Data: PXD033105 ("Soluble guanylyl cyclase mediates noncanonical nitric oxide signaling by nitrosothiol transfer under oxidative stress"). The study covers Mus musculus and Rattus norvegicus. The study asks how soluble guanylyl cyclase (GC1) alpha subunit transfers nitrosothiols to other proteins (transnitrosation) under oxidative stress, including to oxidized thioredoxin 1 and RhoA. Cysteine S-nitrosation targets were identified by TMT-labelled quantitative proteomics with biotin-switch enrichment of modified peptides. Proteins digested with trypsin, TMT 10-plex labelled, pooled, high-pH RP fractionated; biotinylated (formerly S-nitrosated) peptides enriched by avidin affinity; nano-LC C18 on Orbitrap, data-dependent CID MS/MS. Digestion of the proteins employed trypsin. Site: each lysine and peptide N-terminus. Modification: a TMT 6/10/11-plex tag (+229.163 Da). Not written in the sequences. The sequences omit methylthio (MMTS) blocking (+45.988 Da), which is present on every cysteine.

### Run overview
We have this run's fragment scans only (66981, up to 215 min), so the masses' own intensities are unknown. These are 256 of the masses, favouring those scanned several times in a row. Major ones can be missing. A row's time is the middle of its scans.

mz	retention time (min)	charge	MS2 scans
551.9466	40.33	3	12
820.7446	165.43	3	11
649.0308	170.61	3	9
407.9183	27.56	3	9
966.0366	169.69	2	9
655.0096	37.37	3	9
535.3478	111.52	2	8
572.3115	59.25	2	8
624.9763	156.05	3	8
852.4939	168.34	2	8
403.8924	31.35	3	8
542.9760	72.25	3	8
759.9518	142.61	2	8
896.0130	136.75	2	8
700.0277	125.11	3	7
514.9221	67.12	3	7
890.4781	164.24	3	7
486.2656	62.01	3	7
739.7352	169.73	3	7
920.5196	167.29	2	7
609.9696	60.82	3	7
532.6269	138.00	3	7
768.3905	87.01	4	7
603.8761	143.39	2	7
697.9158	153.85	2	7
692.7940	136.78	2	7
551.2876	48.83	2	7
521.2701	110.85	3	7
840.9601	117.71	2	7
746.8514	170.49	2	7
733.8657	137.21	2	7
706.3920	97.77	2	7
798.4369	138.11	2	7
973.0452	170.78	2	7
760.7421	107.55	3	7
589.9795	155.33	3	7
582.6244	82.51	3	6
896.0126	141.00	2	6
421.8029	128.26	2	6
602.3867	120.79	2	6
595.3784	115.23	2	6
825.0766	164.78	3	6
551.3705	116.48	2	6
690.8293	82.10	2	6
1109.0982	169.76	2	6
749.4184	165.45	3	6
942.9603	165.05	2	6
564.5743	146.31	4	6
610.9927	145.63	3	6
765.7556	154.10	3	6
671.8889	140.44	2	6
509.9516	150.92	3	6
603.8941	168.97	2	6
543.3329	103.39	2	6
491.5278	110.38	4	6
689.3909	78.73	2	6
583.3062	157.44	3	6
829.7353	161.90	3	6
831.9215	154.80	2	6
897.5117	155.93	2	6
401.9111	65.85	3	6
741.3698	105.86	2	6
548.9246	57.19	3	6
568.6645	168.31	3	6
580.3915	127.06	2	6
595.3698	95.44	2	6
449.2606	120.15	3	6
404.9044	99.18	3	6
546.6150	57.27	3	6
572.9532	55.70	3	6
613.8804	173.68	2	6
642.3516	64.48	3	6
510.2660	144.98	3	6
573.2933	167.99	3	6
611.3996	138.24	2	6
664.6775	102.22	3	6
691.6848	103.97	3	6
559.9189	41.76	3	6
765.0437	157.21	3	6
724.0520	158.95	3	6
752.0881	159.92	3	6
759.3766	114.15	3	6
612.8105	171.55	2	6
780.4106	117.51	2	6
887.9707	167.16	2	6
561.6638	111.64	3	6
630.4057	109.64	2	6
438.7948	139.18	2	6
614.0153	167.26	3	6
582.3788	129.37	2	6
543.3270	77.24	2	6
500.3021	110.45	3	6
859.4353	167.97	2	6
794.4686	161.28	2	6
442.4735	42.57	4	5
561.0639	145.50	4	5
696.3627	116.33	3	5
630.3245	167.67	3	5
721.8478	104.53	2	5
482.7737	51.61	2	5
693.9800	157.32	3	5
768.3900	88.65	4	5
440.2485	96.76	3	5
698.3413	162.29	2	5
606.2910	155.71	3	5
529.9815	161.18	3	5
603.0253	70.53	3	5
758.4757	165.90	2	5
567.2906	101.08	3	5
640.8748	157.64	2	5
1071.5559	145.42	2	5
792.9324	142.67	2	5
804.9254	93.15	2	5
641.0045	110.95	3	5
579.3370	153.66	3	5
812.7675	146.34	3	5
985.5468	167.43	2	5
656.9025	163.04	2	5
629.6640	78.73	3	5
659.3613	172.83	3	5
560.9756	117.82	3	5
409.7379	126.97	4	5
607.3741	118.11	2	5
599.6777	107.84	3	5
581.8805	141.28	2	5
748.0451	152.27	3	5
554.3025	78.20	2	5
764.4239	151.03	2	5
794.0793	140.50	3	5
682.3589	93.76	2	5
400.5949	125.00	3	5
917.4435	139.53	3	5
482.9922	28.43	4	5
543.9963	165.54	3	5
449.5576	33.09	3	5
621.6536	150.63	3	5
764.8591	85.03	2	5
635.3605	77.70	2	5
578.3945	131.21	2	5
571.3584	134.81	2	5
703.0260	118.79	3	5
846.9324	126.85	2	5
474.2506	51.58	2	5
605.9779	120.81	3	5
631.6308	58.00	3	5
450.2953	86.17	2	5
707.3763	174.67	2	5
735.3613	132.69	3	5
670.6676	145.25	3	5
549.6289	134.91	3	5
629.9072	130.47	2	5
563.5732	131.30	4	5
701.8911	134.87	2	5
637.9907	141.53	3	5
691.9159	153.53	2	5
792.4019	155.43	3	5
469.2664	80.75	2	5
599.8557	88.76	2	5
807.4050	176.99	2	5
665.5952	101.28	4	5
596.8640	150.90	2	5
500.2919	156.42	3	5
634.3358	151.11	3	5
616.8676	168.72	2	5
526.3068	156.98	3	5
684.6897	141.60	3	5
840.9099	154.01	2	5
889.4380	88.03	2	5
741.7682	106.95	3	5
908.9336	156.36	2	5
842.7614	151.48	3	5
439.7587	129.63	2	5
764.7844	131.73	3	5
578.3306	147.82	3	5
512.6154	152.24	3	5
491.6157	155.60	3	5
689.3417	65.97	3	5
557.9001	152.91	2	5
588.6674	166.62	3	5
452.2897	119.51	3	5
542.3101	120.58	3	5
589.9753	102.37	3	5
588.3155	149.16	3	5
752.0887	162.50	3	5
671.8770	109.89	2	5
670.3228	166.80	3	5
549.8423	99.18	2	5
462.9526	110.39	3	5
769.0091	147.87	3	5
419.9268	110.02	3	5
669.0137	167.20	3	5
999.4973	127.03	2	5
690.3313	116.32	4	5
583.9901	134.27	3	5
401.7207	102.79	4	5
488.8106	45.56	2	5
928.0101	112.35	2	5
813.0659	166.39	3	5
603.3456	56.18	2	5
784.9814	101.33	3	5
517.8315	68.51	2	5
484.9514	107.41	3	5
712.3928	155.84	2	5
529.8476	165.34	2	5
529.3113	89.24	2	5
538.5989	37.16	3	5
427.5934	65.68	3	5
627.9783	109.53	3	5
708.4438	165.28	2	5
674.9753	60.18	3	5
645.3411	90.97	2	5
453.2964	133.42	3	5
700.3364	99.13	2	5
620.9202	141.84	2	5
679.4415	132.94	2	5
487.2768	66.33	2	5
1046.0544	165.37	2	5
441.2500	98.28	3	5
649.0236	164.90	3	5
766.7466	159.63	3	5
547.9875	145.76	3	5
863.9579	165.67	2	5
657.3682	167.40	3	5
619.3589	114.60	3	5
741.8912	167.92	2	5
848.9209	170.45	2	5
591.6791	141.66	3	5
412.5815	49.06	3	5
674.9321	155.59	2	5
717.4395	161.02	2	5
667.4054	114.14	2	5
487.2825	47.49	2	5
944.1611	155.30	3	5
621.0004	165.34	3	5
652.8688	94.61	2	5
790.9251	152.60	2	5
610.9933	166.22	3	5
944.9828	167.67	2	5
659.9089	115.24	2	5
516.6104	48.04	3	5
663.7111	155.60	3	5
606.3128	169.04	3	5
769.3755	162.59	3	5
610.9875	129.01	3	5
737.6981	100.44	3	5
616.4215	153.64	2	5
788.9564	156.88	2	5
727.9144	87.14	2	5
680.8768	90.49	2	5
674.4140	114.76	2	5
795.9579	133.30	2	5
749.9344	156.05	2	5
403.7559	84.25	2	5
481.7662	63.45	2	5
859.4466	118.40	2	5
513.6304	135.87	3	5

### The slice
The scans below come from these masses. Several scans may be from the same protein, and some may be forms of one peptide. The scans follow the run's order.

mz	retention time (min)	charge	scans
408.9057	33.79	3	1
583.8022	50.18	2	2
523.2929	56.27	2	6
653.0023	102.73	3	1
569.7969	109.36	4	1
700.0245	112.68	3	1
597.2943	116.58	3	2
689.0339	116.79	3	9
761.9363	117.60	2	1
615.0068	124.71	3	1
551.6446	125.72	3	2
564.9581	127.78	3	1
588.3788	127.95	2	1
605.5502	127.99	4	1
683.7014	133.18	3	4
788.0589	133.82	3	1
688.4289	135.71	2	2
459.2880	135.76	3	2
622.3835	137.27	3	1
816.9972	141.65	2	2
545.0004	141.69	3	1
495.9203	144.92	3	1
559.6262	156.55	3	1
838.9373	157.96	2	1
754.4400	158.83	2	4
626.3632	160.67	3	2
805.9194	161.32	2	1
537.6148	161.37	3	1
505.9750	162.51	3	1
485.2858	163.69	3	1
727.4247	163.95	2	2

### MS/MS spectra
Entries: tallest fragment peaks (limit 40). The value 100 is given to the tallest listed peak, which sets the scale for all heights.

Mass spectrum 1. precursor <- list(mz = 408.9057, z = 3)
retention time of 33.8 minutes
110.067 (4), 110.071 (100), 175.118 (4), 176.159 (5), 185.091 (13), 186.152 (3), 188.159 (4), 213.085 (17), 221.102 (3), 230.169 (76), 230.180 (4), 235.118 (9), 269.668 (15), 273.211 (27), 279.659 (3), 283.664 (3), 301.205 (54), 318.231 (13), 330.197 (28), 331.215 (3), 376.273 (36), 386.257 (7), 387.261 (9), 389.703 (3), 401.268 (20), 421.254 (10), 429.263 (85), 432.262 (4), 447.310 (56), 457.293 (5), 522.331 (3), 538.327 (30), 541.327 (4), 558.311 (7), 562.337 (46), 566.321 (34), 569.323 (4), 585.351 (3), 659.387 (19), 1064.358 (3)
Best match: AQHPDAK
Confidence: 0.99
Protein: Xanthine dehydrogenase/oxidase (Xdh, P22985, Rattus norvegicus)
Annotated peaks: Imm-H at 110.071; b2 at 429.263; cleaved tag at 230.169; y2 at 447.310; b1 at 301.205; y3 at 562.337; y1 at 376.273; b3 at 566.321; a3 at 538.327; y4++ at 330.197; a1 at 273.211; a2 at 401.268; y4 at 659.387; PD internal at 213.085; PD-CO internal at 185.091; HP internal at 235.118; b3++ at 283.664; b5++ at 389.703

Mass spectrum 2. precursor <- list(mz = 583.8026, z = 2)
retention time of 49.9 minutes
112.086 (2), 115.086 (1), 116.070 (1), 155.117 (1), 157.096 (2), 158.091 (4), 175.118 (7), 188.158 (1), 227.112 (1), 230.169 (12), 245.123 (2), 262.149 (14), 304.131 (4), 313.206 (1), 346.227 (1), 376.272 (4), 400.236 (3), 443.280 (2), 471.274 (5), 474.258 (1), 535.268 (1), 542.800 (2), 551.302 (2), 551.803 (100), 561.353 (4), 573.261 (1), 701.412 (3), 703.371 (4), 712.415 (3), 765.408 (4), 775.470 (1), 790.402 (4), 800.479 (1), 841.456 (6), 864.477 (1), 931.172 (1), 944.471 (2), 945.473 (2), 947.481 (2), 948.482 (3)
Best match: M(ox)SALQESR
Confidence: 0.99
Protein: Dystrobrevin alpha (Dtna, Q9D2N4, Mus musculus) (or a close relative)
Annotated peaks: parent-CH4SO++ at 551.803; y2 at 262.149; cleaved tag at 230.169; y1 at 175.118; b6-CH4SO at 841.456; b3-CH4SO at 471.274; y1-NH3 at 158.091; y6 at 703.371; y7 at 790.402; b5-CH4SO at 712.415; b2-CH4SO at 400.236; y2-NH3 at 245.123; Imm-R-NH3 at 112.086; b3 at 535.268

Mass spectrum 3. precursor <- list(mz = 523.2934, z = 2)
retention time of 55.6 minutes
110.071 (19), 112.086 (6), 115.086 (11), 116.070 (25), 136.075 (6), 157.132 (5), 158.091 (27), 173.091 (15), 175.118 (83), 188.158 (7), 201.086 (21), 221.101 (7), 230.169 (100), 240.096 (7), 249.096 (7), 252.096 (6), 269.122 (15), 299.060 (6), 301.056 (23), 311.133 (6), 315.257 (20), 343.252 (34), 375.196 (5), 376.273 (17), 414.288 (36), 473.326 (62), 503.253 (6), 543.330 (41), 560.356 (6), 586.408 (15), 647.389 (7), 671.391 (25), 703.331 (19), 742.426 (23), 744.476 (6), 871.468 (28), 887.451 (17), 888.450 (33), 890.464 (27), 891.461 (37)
Best match: LAEQAER
Confidence: 0.99
Protein: 14-3-3 protein epsilon (Ywhae, P62260, Rattus norvegicus) (or a close relative)
Annotated peaks: cleaved tag at 230.169; y1 at 175.118; b3 at 543.330; b2 at 414.288; b1 at 343.252; b6 at 871.468; y1-NH3 at 158.091; b4 at 671.391; b5 at 742.426; AE internal at 201.086; a1 at 315.257; y6 at 703.331; AE-CO internal at 173.091; y4 at 503.253; Imm-R-NH3 at 112.086; y3 at 375.196

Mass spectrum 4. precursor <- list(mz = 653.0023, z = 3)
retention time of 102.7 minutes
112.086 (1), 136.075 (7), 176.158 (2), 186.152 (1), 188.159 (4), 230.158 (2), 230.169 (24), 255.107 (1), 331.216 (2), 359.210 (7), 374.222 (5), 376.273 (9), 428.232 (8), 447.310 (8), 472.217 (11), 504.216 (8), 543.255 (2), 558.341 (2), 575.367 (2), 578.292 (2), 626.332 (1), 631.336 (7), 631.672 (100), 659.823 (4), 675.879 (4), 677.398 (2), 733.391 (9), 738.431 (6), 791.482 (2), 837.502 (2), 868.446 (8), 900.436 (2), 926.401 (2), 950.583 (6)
Best match: M(ox)DDREDLVYQAK
Confidence: 0.99
Protein: 14-3-3 protein epsilon (Ywhae, P62260, Rattus norvegicus)
Annotated peaks: parent-CH4SO+++ at 631.672; cleaved tag at 230.169; y1 at 376.273; y10++ at 733.391; y2 at 447.310; b2-CH4SO at 428.232; b6++ at 504.216; Imm-Y at 136.075; y4 at 738.431; y6 at 950.583; y9++ at 675.879; y3 at 575.367; b3-CH4SO at 543.255; y5 at 837.502; y3-NH3 at 558.341; Imm-R-NH3 at 112.086

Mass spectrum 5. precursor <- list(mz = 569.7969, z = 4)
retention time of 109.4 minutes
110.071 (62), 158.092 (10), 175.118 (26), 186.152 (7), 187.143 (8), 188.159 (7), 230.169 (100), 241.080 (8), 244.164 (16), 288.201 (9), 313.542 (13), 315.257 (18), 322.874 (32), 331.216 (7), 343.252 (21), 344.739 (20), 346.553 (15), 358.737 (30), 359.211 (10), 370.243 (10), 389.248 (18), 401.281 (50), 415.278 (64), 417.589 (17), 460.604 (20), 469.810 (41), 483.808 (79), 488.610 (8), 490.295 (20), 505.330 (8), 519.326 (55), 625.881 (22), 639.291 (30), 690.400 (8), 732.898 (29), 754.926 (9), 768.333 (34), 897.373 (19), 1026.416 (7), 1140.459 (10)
Best match: EKLHAVNEEECTTLR
Confidence: 0.99
Protein: Enoyl-CoA delta isomerase 2 (Eci2, Q5XIC0, Rattus norvegicus)
Annotated peaks: cleaved tag at 230.169; b4++ at 483.808; b3++ at 415.278; Imm-H at 110.071; b5++ at 519.326; y6 at 768.333; b4+++ at 322.874; y5 at 639.291; b2++ at 358.737; y1 at 175.118; b7++ at 625.881; y4 at 490.295; b8+++ at 460.604; y7 at 897.373; y3 at 389.248; b7+++ at 417.589; b5+++ at 346.553; y9 at 1140.459; y1-NH3 at 158.092; b1 at 359.211; y2 at 288.201; b9++ at 754.926; b8++ at 690.400; a1 at 331.216; y8 at 1026.416

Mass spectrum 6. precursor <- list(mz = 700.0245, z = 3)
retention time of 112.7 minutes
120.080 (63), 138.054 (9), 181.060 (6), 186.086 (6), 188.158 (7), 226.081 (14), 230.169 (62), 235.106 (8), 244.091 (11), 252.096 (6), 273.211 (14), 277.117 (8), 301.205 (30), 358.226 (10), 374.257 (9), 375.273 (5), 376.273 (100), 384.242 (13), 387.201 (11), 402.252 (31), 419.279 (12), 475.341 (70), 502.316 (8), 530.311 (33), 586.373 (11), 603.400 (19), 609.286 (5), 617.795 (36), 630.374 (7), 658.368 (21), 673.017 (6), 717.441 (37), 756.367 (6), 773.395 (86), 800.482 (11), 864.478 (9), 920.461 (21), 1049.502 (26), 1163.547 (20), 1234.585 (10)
Best match: ATQQDFENAM(ox)NQVK
Confidence: 0.99
Protein: Enoyl-CoA delta isomerase 2 (Eci2, Q5XIC0, Rattus norvegicus)
Annotated peaks: y1 at 376.273; b5 at 773.395; y2 at 475.341; Imm-F at 120.080; cleaved tag at 230.169; y4 at 717.441; b3 at 530.311; b2 at 402.252; b1 at 301.205; b7 at 1049.502; b4 at 658.368; b6 at 920.461; b8 at 1163.547; y3 at 603.400; a1 at 273.211; b2-H2O at 384.242; y3-NH3 at 586.373; QD internal at 244.091; y5-CH4SO at 800.482; b9 at 1234.585; a2 at 374.257; y5 at 864.478; a3 at 502.316; FE internal at 277.117; a4 at 630.374; b5-NH3 at 756.367; NA internal at 186.086

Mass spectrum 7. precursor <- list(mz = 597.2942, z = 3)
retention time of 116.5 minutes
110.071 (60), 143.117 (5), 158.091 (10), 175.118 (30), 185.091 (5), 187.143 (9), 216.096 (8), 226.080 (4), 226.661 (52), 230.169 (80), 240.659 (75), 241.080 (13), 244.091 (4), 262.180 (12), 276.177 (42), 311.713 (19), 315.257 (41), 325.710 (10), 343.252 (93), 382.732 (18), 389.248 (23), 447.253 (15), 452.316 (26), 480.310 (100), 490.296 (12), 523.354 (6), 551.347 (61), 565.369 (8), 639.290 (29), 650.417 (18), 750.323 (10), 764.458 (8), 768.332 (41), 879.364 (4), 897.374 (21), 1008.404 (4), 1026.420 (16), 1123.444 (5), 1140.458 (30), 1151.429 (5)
Relative to scan 5, the neutral mass is about 486.30 Da lighter. Shared peaks include that scan's y1, y3, y4, y5, y6, y7, y8 and y9. Shifted by that mass, divided by the ion's charge: scan 5's b4++ to 240.659 (b2++ here), b5++ to 276.177 (b3++ here), b7++ to 382.732 (b5++ here), b8++ to 447.253 (b6++ here).
Best match: LHAVNEEECTTLR
Confidence: 0.99
Protein: Enoyl-CoA delta isomerase 2 (Eci2, Q5XIC0, Rattus norvegicus)
Annotated peaks: b2 at 480.310; b1 at 343.252; cleaved tag at 230.169; b2++ at 240.659; b3 at 551.347; Imm-H at 110.071; b3++ at 276.177; a1 at 315.257; y6 at 768.332; y1 at 175.118; y9 at 1140.458; y5 at 639.290; a2 at 452.316; y3 at 389.248; y7 at 897.374; b5++ at 382.732; b4 at 650.417; y8 at 1026.420; b6++ at 447.253; y4 at 490.296; b4++ at 325.710; y6-H2O at 750.323; y1-NH3 at 158.091; NE-CO internal at 216.096; b5 at 764.458; a3 at 523.354; NE internal at 244.091; y8-H2O at 1008.404; NE-H2O internal at 226.080; y7-H2O at 879.364

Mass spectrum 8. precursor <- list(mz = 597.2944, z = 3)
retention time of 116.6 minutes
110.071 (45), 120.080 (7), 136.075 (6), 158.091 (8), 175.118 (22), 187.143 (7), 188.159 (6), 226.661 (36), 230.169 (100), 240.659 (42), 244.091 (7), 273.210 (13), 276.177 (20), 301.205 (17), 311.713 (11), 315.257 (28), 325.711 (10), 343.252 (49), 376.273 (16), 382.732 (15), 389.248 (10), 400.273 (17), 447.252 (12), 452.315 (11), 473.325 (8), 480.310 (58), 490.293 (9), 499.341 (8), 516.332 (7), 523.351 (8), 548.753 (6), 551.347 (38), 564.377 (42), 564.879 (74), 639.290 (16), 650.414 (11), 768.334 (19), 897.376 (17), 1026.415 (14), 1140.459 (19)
Same precursor as scan 7 and at about the same time. Shared peaks include that scan's y1, y3, y4, y5, y6, y7, y8 and y9.
Best match: LHAVNEEECTTLR
Confidence: 0.99
Protein: Enoyl-CoA delta isomerase 2 (Eci2, Q5XIC0, Rattus norvegicus)
Annotated peaks: cleaved tag at 230.169; b2 at 480.310; b1 at 343.252; Imm-H at 110.071; b2++ at 240.659; b3 at 551.347; a1 at 315.257; y1 at 175.118; b3++ at 276.177; y9 at 1140.459; y6 at 768.334; y7 at 897.376; y5 at 639.290; b5++ at 382.732; y8 at 1026.415; b6++ at 447.252; a2 at 452.315; b4 at 650.414; y3 at 389.248; b4++ at 325.711; y4 at 490.293; y1-NH3 at 158.091; a3 at 523.351; NE internal at 244.091

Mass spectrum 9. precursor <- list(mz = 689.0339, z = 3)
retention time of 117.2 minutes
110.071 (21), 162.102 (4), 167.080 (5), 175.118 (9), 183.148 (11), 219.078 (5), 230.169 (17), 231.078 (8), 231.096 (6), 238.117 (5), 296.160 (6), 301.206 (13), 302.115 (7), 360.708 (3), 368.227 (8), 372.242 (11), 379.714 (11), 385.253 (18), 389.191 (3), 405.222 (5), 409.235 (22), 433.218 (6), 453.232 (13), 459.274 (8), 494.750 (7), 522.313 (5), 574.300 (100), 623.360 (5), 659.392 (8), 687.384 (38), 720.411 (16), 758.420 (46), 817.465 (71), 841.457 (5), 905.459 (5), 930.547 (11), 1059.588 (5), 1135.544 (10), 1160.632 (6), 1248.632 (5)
Best match: AASDIAM(ox)TELPPTHPIR
Confidence: 0.99
Protein: 14-3-3 protein epsilon (Ywhae, P62260, Rattus norvegicus)
Annotated peaks: b4 at 574.300; y7 at 817.465; b6 at 758.420; b5 at 687.384; y7++ at 409.235; Imm-H at 110.071; y3 at 385.253; cleaved tag at 230.169; y6 at 720.411; b1 at 301.206; b2 at 372.242; y8 at 930.547; b9 at 1135.544; y1 at 175.118; a5 at 659.392; y3-NH3 at 368.227; b3 at 459.274; PPTH internal at 433.218; y10 at 1160.632; TE internal at 231.096; PPT internal at 296.160; AM(ox) internal at 219.078; b7-CH4SO at 841.457; b7 at 905.459; y5 at 623.360; b10 at 1248.632; y9 at 1059.588; y4 at 522.313; y6++ at 360.708

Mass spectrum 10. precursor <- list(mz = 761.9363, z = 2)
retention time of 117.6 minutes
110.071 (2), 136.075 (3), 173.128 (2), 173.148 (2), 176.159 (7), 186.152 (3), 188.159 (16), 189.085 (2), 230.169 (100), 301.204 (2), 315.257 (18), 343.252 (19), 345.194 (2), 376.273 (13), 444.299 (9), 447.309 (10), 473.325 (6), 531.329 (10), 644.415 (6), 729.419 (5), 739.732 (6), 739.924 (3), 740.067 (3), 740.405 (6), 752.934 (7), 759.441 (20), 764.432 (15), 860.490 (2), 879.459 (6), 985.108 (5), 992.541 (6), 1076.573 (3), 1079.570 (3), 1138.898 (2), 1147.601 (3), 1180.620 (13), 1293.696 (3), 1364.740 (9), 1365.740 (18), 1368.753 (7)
Best match: ITSIDTSEAK
Confidence: 0.99
Protein: Xanthine dehydrogenase/oxidase (Xdh, P22985, Rattus norvegicus)
Annotated peaks: cleaved tag at 230.169; b5 at 759.441; b1 at 343.252; a1 at 315.257; y5 at 764.432; y1 at 376.273; y9 at 1180.620; y2 at 447.309; b3 at 531.329; b2 at 444.299; parent-H2O++ at 752.934; y7 at 992.541; b4 at 644.415; y6 at 879.459; y8 at 1079.570; b9 at 1147.601; b6 at 860.490; TS internal at 189.085

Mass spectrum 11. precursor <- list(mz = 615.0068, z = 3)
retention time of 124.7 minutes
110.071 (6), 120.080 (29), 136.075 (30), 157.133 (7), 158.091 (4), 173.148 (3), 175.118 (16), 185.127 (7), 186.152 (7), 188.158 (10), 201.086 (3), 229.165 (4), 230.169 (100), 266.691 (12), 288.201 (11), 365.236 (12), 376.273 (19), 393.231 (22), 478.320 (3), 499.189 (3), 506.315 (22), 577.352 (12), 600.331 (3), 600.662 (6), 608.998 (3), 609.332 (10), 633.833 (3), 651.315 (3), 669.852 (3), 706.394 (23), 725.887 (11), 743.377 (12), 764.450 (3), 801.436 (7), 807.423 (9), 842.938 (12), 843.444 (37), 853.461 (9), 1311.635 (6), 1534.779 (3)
Best match: YLAEFATGNDRK
Confidence: 0.99
Protein: 14-3-3 protein epsilon (Ywhae, P62260, Rattus norvegicus)
Annotated peaks: cleaved tag at 230.169; Imm-Y at 136.075; Imm-F at 120.080; b4 at 706.394; b1 at 393.231; b2 at 506.315; y1 at 376.273; a1 at 365.236; y2++ at 266.691; b3 at 577.352; y11++ at 725.887; parent-NH3+++ at 609.332; b5 at 853.461; y5-NH3 at 801.436; LA-CO internal at 157.133; LA internal at 185.127; b10 at 1311.635; y9++ at 633.833; AE internal at 201.086; a2 at 478.320; parent-H2O+++ at 608.998

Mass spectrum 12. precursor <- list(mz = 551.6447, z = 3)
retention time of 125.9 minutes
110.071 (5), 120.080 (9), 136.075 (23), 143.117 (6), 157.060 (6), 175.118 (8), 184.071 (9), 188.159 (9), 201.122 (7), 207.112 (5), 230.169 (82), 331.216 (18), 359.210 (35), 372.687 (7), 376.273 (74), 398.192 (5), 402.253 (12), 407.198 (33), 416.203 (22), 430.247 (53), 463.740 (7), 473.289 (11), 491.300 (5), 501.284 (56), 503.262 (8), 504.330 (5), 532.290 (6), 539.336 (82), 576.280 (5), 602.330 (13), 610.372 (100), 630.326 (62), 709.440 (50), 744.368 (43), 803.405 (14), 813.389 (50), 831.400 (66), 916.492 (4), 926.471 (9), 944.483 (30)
Best match: EAAENSLVAYK
Confidence: 0.99
Protein: 14-3-3 protein epsilon (Ywhae, P62260, Rattus norvegicus)
Annotated peaks: y3 at 610.372; y2 at 539.336; cleaved tag at 230.169; y1 at 376.273; b6 at 831.400; b4 at 630.326; b3 at 501.284; b2 at 430.247; b6-H2O at 813.389; y4 at 709.440; b5 at 744.368; b1 at 359.210; b7 at 944.483; Imm-Y at 136.075; a1 at 331.216; a6 at 803.405; a4 at 602.330; a2 at 402.253; a3 at 473.289; b7-H2O at 926.471; SL internal at 201.122; a7 at 916.492

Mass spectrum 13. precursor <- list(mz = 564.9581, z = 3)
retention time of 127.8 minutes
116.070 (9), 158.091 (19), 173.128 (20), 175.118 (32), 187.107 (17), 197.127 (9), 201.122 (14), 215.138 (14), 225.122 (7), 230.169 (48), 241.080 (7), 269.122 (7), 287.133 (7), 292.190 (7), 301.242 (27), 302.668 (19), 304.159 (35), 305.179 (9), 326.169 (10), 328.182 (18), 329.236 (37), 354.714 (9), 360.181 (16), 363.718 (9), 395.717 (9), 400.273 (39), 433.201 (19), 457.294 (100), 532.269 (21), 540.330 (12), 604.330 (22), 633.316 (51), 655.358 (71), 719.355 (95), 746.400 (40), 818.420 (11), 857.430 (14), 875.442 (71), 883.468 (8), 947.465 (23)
Best match: VAGM(ox)DVELTVEER
Confidence: 0.99
Protein: 14-3-3 protein epsilon (Ywhae, P62260, Rattus norvegicus)
Annotated peaks: b3 at 457.294; b5 at 719.355; b5-CH4SO at 655.358; y7 at 875.442; y5 at 633.316; cleaved tag at 230.169; y6 at 746.400; b2 at 400.273; b1 at 329.236; y2 at 304.159; y1 at 175.118; a1 at 301.242; b7 at 947.465; b4 at 604.330; y4 at 532.269; TV-CO internal at 173.128; y3 at 433.201; y1-NH3 at 158.091; TV internal at 201.122; y7-H2O at 857.430; LT internal at 215.138; b4-CH4SO at 540.330; b6 at 818.420; LT-H2O internal at 197.127; b7-CH4SO at 883.468; y2-NH3 at 287.133

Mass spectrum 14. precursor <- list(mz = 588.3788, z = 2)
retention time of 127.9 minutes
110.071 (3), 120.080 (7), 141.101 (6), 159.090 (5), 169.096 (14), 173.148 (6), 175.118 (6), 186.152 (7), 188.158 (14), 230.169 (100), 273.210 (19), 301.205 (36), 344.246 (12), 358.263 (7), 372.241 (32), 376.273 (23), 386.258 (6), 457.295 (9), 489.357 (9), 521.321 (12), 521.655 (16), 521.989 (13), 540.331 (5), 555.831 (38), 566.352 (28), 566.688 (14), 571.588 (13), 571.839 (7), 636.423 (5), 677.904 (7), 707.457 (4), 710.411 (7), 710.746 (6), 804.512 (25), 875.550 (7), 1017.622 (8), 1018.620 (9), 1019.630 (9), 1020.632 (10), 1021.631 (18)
Best match: AAPAFLK
Confidence: 0.90
Protein: Dystrobrevin alpha (Dtna, Q9D2N4, Mus musculus)
Annotated peaks: cleaved tag at 230.169; b1 at 301.205; b2 at 372.241; y5 at 804.512; y1 at 376.273; a1 at 273.210; a2 at 344.246; y2 at 489.357; y6 at 875.550; y1-H2O at 358.263; Imm-F at 120.080; y3 at 636.423; b4 at 540.331; y4 at 707.457

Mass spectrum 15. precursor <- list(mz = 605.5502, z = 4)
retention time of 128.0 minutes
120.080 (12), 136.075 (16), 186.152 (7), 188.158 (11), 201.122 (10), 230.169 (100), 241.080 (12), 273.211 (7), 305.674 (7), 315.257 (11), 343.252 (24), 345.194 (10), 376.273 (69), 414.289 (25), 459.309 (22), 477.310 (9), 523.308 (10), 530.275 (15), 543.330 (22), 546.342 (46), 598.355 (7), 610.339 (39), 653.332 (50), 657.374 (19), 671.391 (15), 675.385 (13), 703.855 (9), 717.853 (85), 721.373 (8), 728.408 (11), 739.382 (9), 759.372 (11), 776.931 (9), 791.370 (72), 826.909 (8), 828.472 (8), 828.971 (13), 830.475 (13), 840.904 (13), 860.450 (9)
Relative to scan 3, this peptide measures about 1373.60 Da heavier. Recurring here: that scan's b1, b2, b3 and b4.
Best match: LAEQAERYDEM(ox)VESM(ox)K
Confidence: 0.99
Protein: 14-3-3 protein epsilon (Ywhae, P62260, Rattus norvegicus)
Annotated peaks: cleaved tag at 230.169; b10++ at 717.853; b11++ at 791.370; y1 at 376.273; b9++ at 653.332; y3-CH4SO at 546.342; y3 at 610.339; b2 at 414.289; b1 at 343.252; b3 at 543.330; y2-CH4SO at 459.309; Imm-Y at 136.075; b4 at 671.391; b12++ at 840.904; y4-CH4SO at 675.385; a1 at 315.257; y2 at 523.308; y4 at 739.382; y4-H2O at 721.373; y3++ at 305.674

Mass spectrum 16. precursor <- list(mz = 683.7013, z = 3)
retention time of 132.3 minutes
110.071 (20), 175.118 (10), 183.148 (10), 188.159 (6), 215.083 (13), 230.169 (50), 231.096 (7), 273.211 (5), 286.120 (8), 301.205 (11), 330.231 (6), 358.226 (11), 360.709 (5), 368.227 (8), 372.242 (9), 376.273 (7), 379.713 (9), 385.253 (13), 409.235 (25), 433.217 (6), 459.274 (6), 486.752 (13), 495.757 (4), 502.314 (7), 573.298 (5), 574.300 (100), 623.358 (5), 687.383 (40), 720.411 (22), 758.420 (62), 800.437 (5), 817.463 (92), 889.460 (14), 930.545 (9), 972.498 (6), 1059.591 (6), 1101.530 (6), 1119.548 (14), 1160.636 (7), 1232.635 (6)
Relative to scan 9, this peptide measures about 16.00 Da lighter. Shared peaks include scan 9's y5, y6, y6++, y7, y7++, y8, y9 and y10. Shifted by that mass: scan 9's b7 to 889.460, b9 to 1119.548, b10 to 1232.635.
Best match: AASDIAMTELPPTHPIR
Confidence: 0.99
Protein: 14-3-3 protein epsilon (Ywhae, P62260, Rattus norvegicus)
Annotated peaks: b4 at 574.300; y7 at 817.463; b6 at 758.420; cleaved tag at 230.169; b5 at 687.383; y7++ at 409.235; y6 at 720.411; Imm-H at 110.071; b9 at 1119.548; b7 at 889.460; y3 at 385.253; b1 at 301.205; y1 at 175.118; b2 at 372.242; y8 at 930.545; y3-NH3 at 368.227; y10 at 1160.636; TE internal at 231.096; PPTH internal at 433.217; b8-H2O at 972.498; b3 at 459.274; y9 at 1059.591; b10 at 1232.635; b9-H2O at 1101.530; y7-NH3 at 800.437; y5 at 623.358; a1 at 273.211; y6++ at 360.709

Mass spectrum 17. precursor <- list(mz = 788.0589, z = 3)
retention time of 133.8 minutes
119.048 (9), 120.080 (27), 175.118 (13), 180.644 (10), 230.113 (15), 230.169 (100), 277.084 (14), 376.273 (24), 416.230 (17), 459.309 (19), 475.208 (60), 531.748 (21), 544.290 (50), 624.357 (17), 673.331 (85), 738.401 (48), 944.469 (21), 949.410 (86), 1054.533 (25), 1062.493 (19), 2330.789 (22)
Best match: GEAGEM(ox)ELFVSTQNTM(ox)K
Confidence: 0.99
Protein: Xanthine dehydrogenase/oxidase (Xdh, P22985, Rattus norvegicus)
Annotated peaks: cleaved tag at 230.169; b7 at 949.410; b5 at 673.331; b4 at 544.290; y4 at 738.401; Imm-F at 120.080; y7 at 1054.533; y1 at 376.273; b8 at 1062.493; y2-CH4SO at 459.309; b2 at 416.230; y3 at 624.357; TQ internal at 230.113; EM(ox) internal at 277.084

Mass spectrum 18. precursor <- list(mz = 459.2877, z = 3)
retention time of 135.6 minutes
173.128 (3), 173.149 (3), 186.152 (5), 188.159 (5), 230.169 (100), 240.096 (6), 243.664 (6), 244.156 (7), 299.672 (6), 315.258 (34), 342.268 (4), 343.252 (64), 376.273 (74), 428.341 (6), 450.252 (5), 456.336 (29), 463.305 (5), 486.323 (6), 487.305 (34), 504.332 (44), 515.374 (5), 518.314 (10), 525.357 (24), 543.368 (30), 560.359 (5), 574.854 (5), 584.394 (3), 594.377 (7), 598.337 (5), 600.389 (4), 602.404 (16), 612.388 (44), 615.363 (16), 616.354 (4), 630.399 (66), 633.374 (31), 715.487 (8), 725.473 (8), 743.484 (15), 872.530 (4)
Best match: IISSIEQK
Confidence: 0.99
Protein: 14-3-3 protein epsilon (Ywhae, P62260, Rattus norvegicus)
Annotated peaks: cleaved tag at 230.169; y1 at 376.273; b4 at 630.399; b1 at 343.252; b4-H2O at 612.388; y2 at 504.332; a1 at 315.258; y2-NH3 at 487.305; y3 at 633.374; b3 at 543.368; b2 at 456.336; b3-H2O at 525.357; a4 at 602.404; y3-H2O at 615.363; b5 at 743.484; a5 at 715.487; b5-H2O at 725.473; y2-NH3++ at 244.156; a2 at 428.341; y2-H2O at 486.323; a3 at 515.374; b6 at 872.530

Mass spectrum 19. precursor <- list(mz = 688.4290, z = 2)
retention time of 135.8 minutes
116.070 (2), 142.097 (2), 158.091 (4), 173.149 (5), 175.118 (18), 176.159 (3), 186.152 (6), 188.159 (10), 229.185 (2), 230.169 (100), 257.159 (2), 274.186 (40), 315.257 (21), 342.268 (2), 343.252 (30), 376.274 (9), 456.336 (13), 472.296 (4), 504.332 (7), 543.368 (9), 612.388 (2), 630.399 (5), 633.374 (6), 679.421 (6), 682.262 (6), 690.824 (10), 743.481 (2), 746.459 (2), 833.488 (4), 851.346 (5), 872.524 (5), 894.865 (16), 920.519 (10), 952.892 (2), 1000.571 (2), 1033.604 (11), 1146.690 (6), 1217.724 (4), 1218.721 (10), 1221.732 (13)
Same neutral mass as scan 18, in a different charge state and at about the same time. The peaks in common include scan 18's b2, b3, b4, b5, b6, y1, y2 and y3.
Best match: IISSIEQK
Confidence: 0.99
Protein: 14-3-3 protein epsilon (Ywhae, P62260, Rattus norvegicus)
Annotated peaks: cleaved tag at 230.169; b1 at 343.252; a1 at 315.257; b2 at 456.336; y7 at 1033.604; y6 at 920.519; b3 at 543.368; y1 at 376.274; y2 at 504.332; y3 at 633.374; parent-H2O++ at 679.421; b6 at 872.524; b4 at 630.399; y5 at 833.488; y4 at 746.459; b4-H2O at 612.388; b5 at 743.481

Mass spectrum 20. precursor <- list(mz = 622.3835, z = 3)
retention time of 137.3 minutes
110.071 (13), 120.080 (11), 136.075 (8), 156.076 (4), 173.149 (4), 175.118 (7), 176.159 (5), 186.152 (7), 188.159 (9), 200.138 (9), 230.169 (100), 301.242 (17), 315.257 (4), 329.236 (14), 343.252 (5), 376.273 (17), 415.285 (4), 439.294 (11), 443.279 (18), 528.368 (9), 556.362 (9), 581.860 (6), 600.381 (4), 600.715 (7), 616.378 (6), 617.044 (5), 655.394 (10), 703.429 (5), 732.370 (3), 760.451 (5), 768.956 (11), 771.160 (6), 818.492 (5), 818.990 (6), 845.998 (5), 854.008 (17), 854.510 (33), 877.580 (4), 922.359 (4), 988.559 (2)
Best match: VNIFGVESGKK
Confidence: 0.99
Protein: Superkiller complex protein 8 (Skic8, Q4V7A0, Rattus norvegicus)
Annotated peaks: cleaved tag at 230.169; b2 at 443.279; y1 at 376.273; a1 at 301.242; b1 at 329.236; y10++ at 768.956; Imm-F at 120.080; y4++ at 439.294; y8++ at 655.394; b3 at 556.362; a3 at 528.368; y7++ at 581.860; parent-H2O+++ at 616.378; b4 at 703.429; b5 at 760.451; a2 at 415.285; y4 at 877.580; b7 at 988.559

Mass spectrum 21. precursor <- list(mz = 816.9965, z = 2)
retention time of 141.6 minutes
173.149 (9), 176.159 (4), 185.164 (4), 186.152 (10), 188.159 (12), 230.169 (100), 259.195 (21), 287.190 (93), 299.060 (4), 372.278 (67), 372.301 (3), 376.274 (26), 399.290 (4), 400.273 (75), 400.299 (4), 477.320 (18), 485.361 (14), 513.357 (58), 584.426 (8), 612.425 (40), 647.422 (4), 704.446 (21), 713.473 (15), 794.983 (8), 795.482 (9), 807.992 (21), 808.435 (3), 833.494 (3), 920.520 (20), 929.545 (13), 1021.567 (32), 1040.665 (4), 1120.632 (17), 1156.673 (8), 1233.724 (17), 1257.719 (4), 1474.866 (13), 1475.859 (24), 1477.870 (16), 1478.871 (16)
Best match: GILVTSEGGITK
Confidence: 0.99
Protein: Enoyl-CoA delta isomerase 2 (Eci2, Q5XIC0, Rattus norvegicus)
Annotated peaks: cleaved tag at 230.169; b1 at 287.190; b2 at 400.273; a2 at 372.278; b3 at 513.357; b4 at 612.425; y8 at 1021.567; y1 at 376.274; y5 at 704.446; a1 at 259.195; parent-H2O++ at 807.992; y7 at 920.520; y2 at 477.320; y10 at 1233.724; y9 at 1120.632; b5 at 713.473; a3 at 485.361; b7 at 929.545; a4 at 584.426; b10 at 1156.673; b11 at 1257.719; y4 at 647.422; y6 at 833.494

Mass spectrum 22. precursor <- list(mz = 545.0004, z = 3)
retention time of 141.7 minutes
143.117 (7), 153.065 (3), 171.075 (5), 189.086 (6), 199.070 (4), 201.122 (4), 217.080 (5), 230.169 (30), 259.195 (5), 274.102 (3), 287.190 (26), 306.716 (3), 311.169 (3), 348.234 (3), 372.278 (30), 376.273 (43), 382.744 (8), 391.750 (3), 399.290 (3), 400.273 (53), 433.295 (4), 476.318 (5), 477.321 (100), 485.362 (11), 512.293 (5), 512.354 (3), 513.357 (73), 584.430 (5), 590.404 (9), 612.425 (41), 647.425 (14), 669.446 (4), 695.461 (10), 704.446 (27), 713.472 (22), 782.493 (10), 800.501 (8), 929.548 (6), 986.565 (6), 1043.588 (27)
Same neutral mass as scan 21, in a different charge state and at about the same time. Shared peaks include that scan's b3, b4, b5, b7, y1, y2, y4 and y5.
Best match: GILVTSEGGITK
Confidence: 0.99
Protein: Enoyl-CoA delta isomerase 2 (Eci2, Q5XIC0, Rattus norvegicus)
Annotated peaks: y2 at 477.321; b3 at 513.357; b2 at 400.273; y1 at 376.273; b4 at 612.425; cleaved tag at 230.169; a2 at 372.278; y5 at 704.446; b9 at 1043.588; b1 at 287.190; b5 at 713.472; y4 at 647.425; a3 at 485.362; b6-H2O at 782.493; b5-H2O at 695.461; y3 at 590.404; b6 at 800.501; b7 at 929.548; TS internal at 189.086; b8 at 986.565; a4 at 584.430; TS-H2O internal at 171.075; SE internal at 217.080; a1 at 259.195; SE-H2O internal at 199.070; VT internal at 201.122; SEG internal at 274.102

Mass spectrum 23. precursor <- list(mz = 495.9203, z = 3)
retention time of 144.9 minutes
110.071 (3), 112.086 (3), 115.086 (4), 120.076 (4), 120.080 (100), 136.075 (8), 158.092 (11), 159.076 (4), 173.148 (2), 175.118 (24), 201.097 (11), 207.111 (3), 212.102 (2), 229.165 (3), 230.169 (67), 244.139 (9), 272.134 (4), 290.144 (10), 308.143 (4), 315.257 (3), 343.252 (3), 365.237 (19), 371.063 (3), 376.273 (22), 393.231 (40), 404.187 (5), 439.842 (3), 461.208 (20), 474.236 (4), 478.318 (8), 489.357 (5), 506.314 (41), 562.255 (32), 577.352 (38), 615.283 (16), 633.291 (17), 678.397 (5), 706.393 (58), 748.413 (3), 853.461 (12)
Compared with scan 11, this peptide measures about 357.26 Da lighter. Recurring here: scan 11's b1, b2, b3, b4 and b5.
Best match: YLAEFATGNDR
Confidence: 0.99
Protein: 14-3-3 protein epsilon (Ywhae, P62260, Rattus norvegicus)
Annotated peaks: Imm-F at 120.080; cleaved tag at 230.169; b4 at 706.393; b2 at 506.314; b1 at 393.231; b3 at 577.352; y5 at 562.255; y1 at 175.118; y4 at 461.208; a1 at 365.237; y6 at 633.291; y6-H2O at 615.283; b5 at 853.461; y1-NH3 at 158.092; y2 at 290.144; Imm-Y at 136.075; a2 at 478.318; a4 at 678.397; y3 at 404.187; TG internal at 159.076; y2-H2O at 272.134; y6-H2O++ at 308.143; Imm-R-NH3 at 112.086

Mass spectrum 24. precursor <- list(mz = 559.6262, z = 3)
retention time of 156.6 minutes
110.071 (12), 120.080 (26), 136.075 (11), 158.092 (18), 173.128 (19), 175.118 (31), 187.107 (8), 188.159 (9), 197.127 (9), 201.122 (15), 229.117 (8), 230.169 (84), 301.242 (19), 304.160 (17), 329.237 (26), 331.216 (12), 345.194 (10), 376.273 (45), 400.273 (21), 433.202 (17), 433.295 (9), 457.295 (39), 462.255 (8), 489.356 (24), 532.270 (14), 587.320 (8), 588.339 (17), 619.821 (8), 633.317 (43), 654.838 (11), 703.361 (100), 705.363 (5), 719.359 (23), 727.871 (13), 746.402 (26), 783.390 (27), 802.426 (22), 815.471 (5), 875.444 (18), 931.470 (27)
Against scan 13, the neutral mass is about 16.00 Da lighter. The peaks in common include scan 13's b3, y1, y2, y3, y4, y5, y6 and y7. Moved by the same mass: scan 13's b4 to 588.339, b5 to 703.361, b6 to 802.426, b7 to 931.470.
Best match: VAGMDVELTVEER
Confidence: 0.99
Protein: 14-3-3 protein epsilon (Ywhae, P62260, Rattus norvegicus)
Annotated peaks: b5 at 703.361; cleaved tag at 230.169; y5 at 633.317; b3 at 457.295; y1 at 175.118; b7 at 931.470; y6 at 746.402; b1 at 329.237; b6 at 802.426; b2 at 400.273; TV-CO internal at 173.128; a1 at 301.242; y7 at 875.444; y1-NH3 at 158.092; b4 at 588.339; y3 at 433.202; y2 at 304.160; TV internal at 201.122; y4 at 532.270; VE internal at 229.117

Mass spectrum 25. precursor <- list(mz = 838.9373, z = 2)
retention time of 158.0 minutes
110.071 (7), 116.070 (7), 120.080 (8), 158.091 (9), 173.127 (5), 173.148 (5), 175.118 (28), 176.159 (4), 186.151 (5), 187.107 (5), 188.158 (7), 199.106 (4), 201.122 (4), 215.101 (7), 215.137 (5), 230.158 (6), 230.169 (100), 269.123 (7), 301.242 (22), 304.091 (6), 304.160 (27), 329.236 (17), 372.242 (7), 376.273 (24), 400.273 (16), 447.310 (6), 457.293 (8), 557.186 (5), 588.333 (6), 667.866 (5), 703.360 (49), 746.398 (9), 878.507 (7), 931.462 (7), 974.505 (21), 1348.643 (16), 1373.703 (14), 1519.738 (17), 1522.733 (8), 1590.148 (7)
Same neutral mass as scan 24, at another charge. The peaks in common include scan 24's b2, b3, b4, b5, b7, y1, y2 and y6.
Best match: VAGMDVELTVEER
Confidence: 0.99
Protein: 14-3-3 protein epsilon (Ywhae, P62260, Rattus norvegicus)
Annotated peaks: cleaved tag at 230.169; b5 at 703.360; y1 at 175.118; y2 at 304.160; a1 at 301.242; y8 at 974.505; b1 at 329.236; b2 at 400.273; y12 at 1348.643; b11 at 1373.703; y1-NH3 at 158.091; y6 at 746.398; b3 at 457.293; b7 at 931.462; DV internal at 215.101; b4 at 588.333; GMD internal at 304.091; LT internal at 215.137; DV-CO internal at 187.107; TV-CO internal at 173.127; TV internal at 201.122

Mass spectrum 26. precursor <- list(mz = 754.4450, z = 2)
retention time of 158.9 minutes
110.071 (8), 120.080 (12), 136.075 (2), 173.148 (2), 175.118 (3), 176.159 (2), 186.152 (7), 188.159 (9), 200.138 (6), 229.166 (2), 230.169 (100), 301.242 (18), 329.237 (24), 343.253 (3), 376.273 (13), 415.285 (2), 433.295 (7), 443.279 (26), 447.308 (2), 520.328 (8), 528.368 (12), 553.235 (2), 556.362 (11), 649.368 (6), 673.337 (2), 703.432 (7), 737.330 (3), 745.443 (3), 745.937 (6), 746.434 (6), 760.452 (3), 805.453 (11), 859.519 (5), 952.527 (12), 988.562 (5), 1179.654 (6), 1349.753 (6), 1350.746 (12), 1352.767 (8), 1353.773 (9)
Against scan 20, the neutral mass is about 357.25 Da lighter. Recurring here: scan 20's b1, b2, b3, b4, b5, b7 and y1. Moved by the same mass: scan 20's y4 to 520.328 (y3 here).
Best match: VNIFGVESGK
Confidence: 0.99
Protein: Superkiller complex protein 8 (Skic8, Q4V7A0, Rattus norvegicus)
Annotated peaks: cleaved tag at 230.169; b2 at 443.279; b1 at 329.237; a1 at 301.242; y1 at 376.273; a3 at 528.368; y7 at 952.527; Imm-F at 120.080; y6 at 805.453; b3 at 556.362; y3 at 520.328; y2 at 433.295; b4 at 703.432; y4 at 649.368; parent-NH3++ isotope at 746.434; parent-NH3++ at 745.937; y9 at 1179.654; b6 at 859.519; b7 at 988.562; b5 at 760.452; parent-H2O++ at 745.443; a2 at 415.285

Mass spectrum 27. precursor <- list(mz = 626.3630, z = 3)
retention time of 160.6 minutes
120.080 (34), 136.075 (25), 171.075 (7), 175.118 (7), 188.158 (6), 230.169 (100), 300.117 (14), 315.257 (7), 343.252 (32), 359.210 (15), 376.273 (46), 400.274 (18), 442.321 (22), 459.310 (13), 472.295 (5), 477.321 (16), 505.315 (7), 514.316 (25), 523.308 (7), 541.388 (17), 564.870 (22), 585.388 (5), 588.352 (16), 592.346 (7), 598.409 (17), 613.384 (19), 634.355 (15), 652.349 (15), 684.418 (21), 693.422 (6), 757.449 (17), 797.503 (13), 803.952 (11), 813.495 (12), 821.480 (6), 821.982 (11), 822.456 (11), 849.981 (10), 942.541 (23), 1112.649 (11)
Best match: LVVGNTEIGIEM(ox)K
Confidence: 0.99
Protein: Xanthine dehydrogenase/oxidase (Xdh, P22985, Rattus norvegicus)
Annotated peaks: cleaved tag at 230.169; y1 at 376.273; b1 at 343.252; b7 at 942.541; b2 at 442.321; b4 at 598.409; b3 at 541.388; y3-CH4SO at 588.352; y3 at 652.349; y2-CH4SO at 459.310; b6 at 813.495; b9 at 1112.649; y5 at 822.456; y2 at 523.308; a1 at 315.257

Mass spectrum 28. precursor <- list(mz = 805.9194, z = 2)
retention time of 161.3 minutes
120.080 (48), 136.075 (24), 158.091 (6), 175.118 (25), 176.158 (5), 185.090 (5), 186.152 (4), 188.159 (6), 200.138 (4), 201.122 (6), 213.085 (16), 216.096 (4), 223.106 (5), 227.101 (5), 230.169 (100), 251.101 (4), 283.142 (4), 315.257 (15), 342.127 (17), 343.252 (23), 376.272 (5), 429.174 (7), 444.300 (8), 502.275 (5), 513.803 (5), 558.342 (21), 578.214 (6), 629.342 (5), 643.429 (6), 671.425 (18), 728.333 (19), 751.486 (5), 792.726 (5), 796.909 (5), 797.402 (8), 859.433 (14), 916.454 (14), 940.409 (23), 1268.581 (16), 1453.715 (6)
Best match: ITNIPDEYFNR
Confidence: 0.99
Protein: Lumican (Lum, P51886, Rattus norvegicus)
Annotated peaks: cleaved tag at 230.169; Imm-F at 120.080; y1 at 175.118; Imm-Y at 136.075; b1 at 343.252; y7 at 940.409; b3 at 558.342; y5 at 728.333; b4 at 671.425; PDE internal at 342.127; y10 at 1268.581; PD internal at 213.085; a1 at 315.257; parent-NH3++ at 797.402; b2 at 444.300; a4 at 643.429; y1-NH3 at 158.091; parent-H2O++ at 796.909; PD-CO internal at 185.090; TN internal at 216.096

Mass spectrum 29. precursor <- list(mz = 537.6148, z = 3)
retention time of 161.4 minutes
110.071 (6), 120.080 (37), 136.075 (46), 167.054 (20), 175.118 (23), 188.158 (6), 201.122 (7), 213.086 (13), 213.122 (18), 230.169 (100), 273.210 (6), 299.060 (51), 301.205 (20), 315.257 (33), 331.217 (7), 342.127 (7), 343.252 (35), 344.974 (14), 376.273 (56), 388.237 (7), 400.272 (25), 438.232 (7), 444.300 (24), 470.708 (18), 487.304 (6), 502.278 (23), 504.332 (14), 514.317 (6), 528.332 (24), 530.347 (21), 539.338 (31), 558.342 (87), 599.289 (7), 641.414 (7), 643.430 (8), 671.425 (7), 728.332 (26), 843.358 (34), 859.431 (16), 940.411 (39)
The same neutral mass as scan 28, at another charge and at about the same time. Recurring here: that scan's b1, b2, b3, b4, y1, y5 and y7.
Best match: ITNIPDEYFNR
Confidence: 0.99
Protein: Lumican (Lum, P51886, Rattus norvegicus)
Annotated peaks: cleaved tag at 230.169; b3 at 558.342; Imm-Y at 136.075; y7 at 940.411; Imm-F at 120.080; b1 at 343.252; y6 at 843.358; a1 at 315.257; y5 at 728.332; b2 at 444.300; y1 at 175.118; a3 at 530.347; y7++ at 470.708; PD internal at 213.086; a4 at 643.430; PDE internal at 342.127; y4 at 599.289; b4 at 671.425

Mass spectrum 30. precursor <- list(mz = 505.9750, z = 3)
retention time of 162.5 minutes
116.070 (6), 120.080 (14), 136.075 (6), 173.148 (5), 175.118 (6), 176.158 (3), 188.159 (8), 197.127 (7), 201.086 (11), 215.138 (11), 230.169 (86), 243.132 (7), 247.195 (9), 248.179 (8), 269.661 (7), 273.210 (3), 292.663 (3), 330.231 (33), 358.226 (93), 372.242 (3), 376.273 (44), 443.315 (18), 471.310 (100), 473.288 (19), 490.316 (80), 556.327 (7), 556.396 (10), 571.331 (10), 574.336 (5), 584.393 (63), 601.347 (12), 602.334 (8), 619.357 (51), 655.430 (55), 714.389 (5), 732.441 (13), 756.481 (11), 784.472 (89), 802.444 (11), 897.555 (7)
Best match: QLIAELENK
Confidence: 0.99
Protein: Dystrobrevin alpha (Dtna, Q9D2N4, Mus musculus) (or a close relative)
Annotated peaks: b2 at 471.310; b1 at 358.226; b5 at 784.472; cleaved tag at 230.169; y2 at 490.316; b3 at 584.393; b4 at 655.430; y3 at 619.357; y1 at 376.273; a1 at 330.231; y2-NH3 at 473.288; a2 at 443.315; y4 at 732.441; y3-H2O at 601.347; EL-CO internal at 215.138; a5 at 756.481; AE internal at 201.086; y8-NH3++ at 571.331; a3 at 556.396; y3-NH3 at 602.334; b6 at 897.555; EL internal at 243.132

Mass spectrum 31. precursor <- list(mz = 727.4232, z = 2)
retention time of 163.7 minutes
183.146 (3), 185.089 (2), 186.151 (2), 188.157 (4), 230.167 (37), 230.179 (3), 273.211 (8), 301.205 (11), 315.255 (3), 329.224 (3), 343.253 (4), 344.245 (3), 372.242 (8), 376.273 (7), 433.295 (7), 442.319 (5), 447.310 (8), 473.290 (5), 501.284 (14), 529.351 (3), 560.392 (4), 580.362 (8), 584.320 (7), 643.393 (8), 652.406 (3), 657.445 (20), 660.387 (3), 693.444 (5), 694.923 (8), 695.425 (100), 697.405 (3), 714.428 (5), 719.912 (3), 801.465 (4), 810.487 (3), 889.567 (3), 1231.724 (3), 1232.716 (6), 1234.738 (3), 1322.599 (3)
Best match: AAEM(ox)LLFGK
Confidence: 0.99
Protein: Enoyl-CoA delta isomerase 2 (Eci2, Q5XIC0, Rattus norvegicus) (or a close relative)
Annotated peaks: parent-CH4SO++ at 695.425; cleaved tag at 230.167; b3 at 501.284; b1 at 301.205; y3 at 580.362; b2 at 372.242; a1 at 273.211; y2 at 433.295; y1 at 376.273; b4-CH4SO at 584.320; a3 at 473.290; y4 at 693.444; y6-CH4SO at 889.567; b5-CH4SO at 697.405; a2 at 344.245; b6-CH4SO at 810.487

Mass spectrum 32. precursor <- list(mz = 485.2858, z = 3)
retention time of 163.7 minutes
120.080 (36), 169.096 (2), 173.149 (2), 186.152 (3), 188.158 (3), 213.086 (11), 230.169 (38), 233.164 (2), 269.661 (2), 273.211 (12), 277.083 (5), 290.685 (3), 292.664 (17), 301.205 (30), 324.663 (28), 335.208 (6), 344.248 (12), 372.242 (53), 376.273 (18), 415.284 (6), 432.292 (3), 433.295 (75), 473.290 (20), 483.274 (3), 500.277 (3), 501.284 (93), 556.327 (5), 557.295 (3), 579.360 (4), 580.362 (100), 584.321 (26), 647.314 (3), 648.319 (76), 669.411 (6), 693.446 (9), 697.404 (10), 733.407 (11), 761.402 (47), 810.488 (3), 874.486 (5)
Same neutral mass as scan 31, at another charge and at about the same time. The peaks in common include that scan's b1, b2, b3, y1, y2, y3 and y4.
Best match: AAEM(ox)LLFGK
Confidence: 0.99
Protein: Enoyl-CoA delta isomerase 2 (Eci2, Q5XIC0, Rattus norvegicus) (or a close relative)
Annotated peaks: y3 at 580.362; b3 at 501.284; b4 at 648.319; y2 at 433.295; b2 at 372.242; b5 at 761.402; cleaved tag at 230.169; Imm-F at 120.080; b1 at 301.205; b4-CH4SO at 584.321; a3 at 473.290; y1 at 376.273; a2 at 344.248; a1 at 273.211; a5 at 733.407; b5-CH4SO at 697.404; y4 at 693.446; y2-H2O at 415.284; b6 at 874.486; EM(ox) internal at 277.083; y3++ at 290.685; b6-CH4SO at 810.488; b3-H2O at 483.274

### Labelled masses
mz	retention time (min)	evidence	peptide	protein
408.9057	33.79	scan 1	AQHPDAK	Xdh
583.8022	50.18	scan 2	M(ox)SALQESR	Dtna (or a close relative)
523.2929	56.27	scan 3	LAEQAER	Ywhae (or a close relative)
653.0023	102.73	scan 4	M(ox)DDREDLVYQAK	Ywhae
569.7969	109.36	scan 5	EKLHAVNEEECTTLR	Eci2
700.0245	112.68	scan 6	ATQQDFENAM(ox)NQVK	Eci2
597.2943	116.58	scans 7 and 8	LHAVNEEECTTLR	Eci2
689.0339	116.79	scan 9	AASDIAM(ox)TELPPTHPIR	Ywhae
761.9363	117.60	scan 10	ITSIDTSEAK	Xdh
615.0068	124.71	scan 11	YLAEFATGNDRK	Ywhae
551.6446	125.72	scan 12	EAAENSLVAYK	Ywhae
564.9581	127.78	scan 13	VAGM(ox)DVELTVEER	Ywhae
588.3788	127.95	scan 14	AAPAFLK	Dtna
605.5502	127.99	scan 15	LAEQAERYDEM(ox)VESM(ox)K	Ywhae
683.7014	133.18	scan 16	AASDIAMTELPPTHPIR	Ywhae
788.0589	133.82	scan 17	GEAGEM(ox)ELFVSTQNTM(ox)K	Xdh
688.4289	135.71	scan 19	IISSIEQK	Ywhae
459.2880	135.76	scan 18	IISSIEQK	Ywhae
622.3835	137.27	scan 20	VNIFGVESGKK	Skic8
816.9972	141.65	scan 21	GILVTSEGGITK	Eci2
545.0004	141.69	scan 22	GILVTSEGGITK	Eci2
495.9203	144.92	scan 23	YLAEFATGNDR	Ywhae
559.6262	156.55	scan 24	VAGMDVELTVEER	Ywhae
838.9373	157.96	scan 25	VAGMDVELTVEER	Ywhae
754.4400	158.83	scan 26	VNIFGVESGK	Skic8
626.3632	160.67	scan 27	LVVGNTEIGIEM(ox)K	Xdh
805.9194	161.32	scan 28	ITNIPDEYFNR	Lum
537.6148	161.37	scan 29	ITNIPDEYFNR	Lum
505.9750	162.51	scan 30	QLIAELENK	Dtna (or a close relative)
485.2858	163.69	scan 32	AAEM(ox)LLFGK	Eci2 (or a close relative)
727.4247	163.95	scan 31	AAEM(ox)LLFGK	Eci2 (or a close relative)

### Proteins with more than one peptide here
- Scans 1, 10, 17 and 27: 4 peptides of Xanthine dehydrogenase/oxidase (Xdh, P22985, Rattus norvegicus). These scans cover residues 249-268, 617-626 and 755-771 of its 1331 residues.
- Scans 2, 14 and 30: 3 peptides of Dystrobrevin alpha (Dtna, Q9D2N4, Mus musculus). These scans cover residues 379-385, 471-479 and 529-536 of its 746 residues. 2 of the peptides could also come from a close relative.
- Scans 3, 4, 9, 11, 12, 13, 15, 16, 18, 19, 23, 24 and 25: 9 peptides of 14-3-3 protein epsilon (Ywhae, P62260, Rattus norvegicus). These scans cover residues 1-28, 30-42, 62-69 and 131-170 of its 255 residues. 1 of the peptides could also come from a close relative.
- Scans 5, 6, 7, 8, 21, 22, 31 and 32: 5 peptides of Enoyl-CoA delta isomerase 2 (Eci2, Q5XIC0, Rattus norvegicus). These scans cover residues 36-49, 139-150, 293-301 and 355-369 of its 391 residues. 1 of the peptides could also come from a close relative.
- Scans 20 and 26: 2 peptides of Superkiller complex protein 8 (Skic8, Q4V7A0, Rattus norvegicus). These scans cover residues 130-140 of its 305 residues.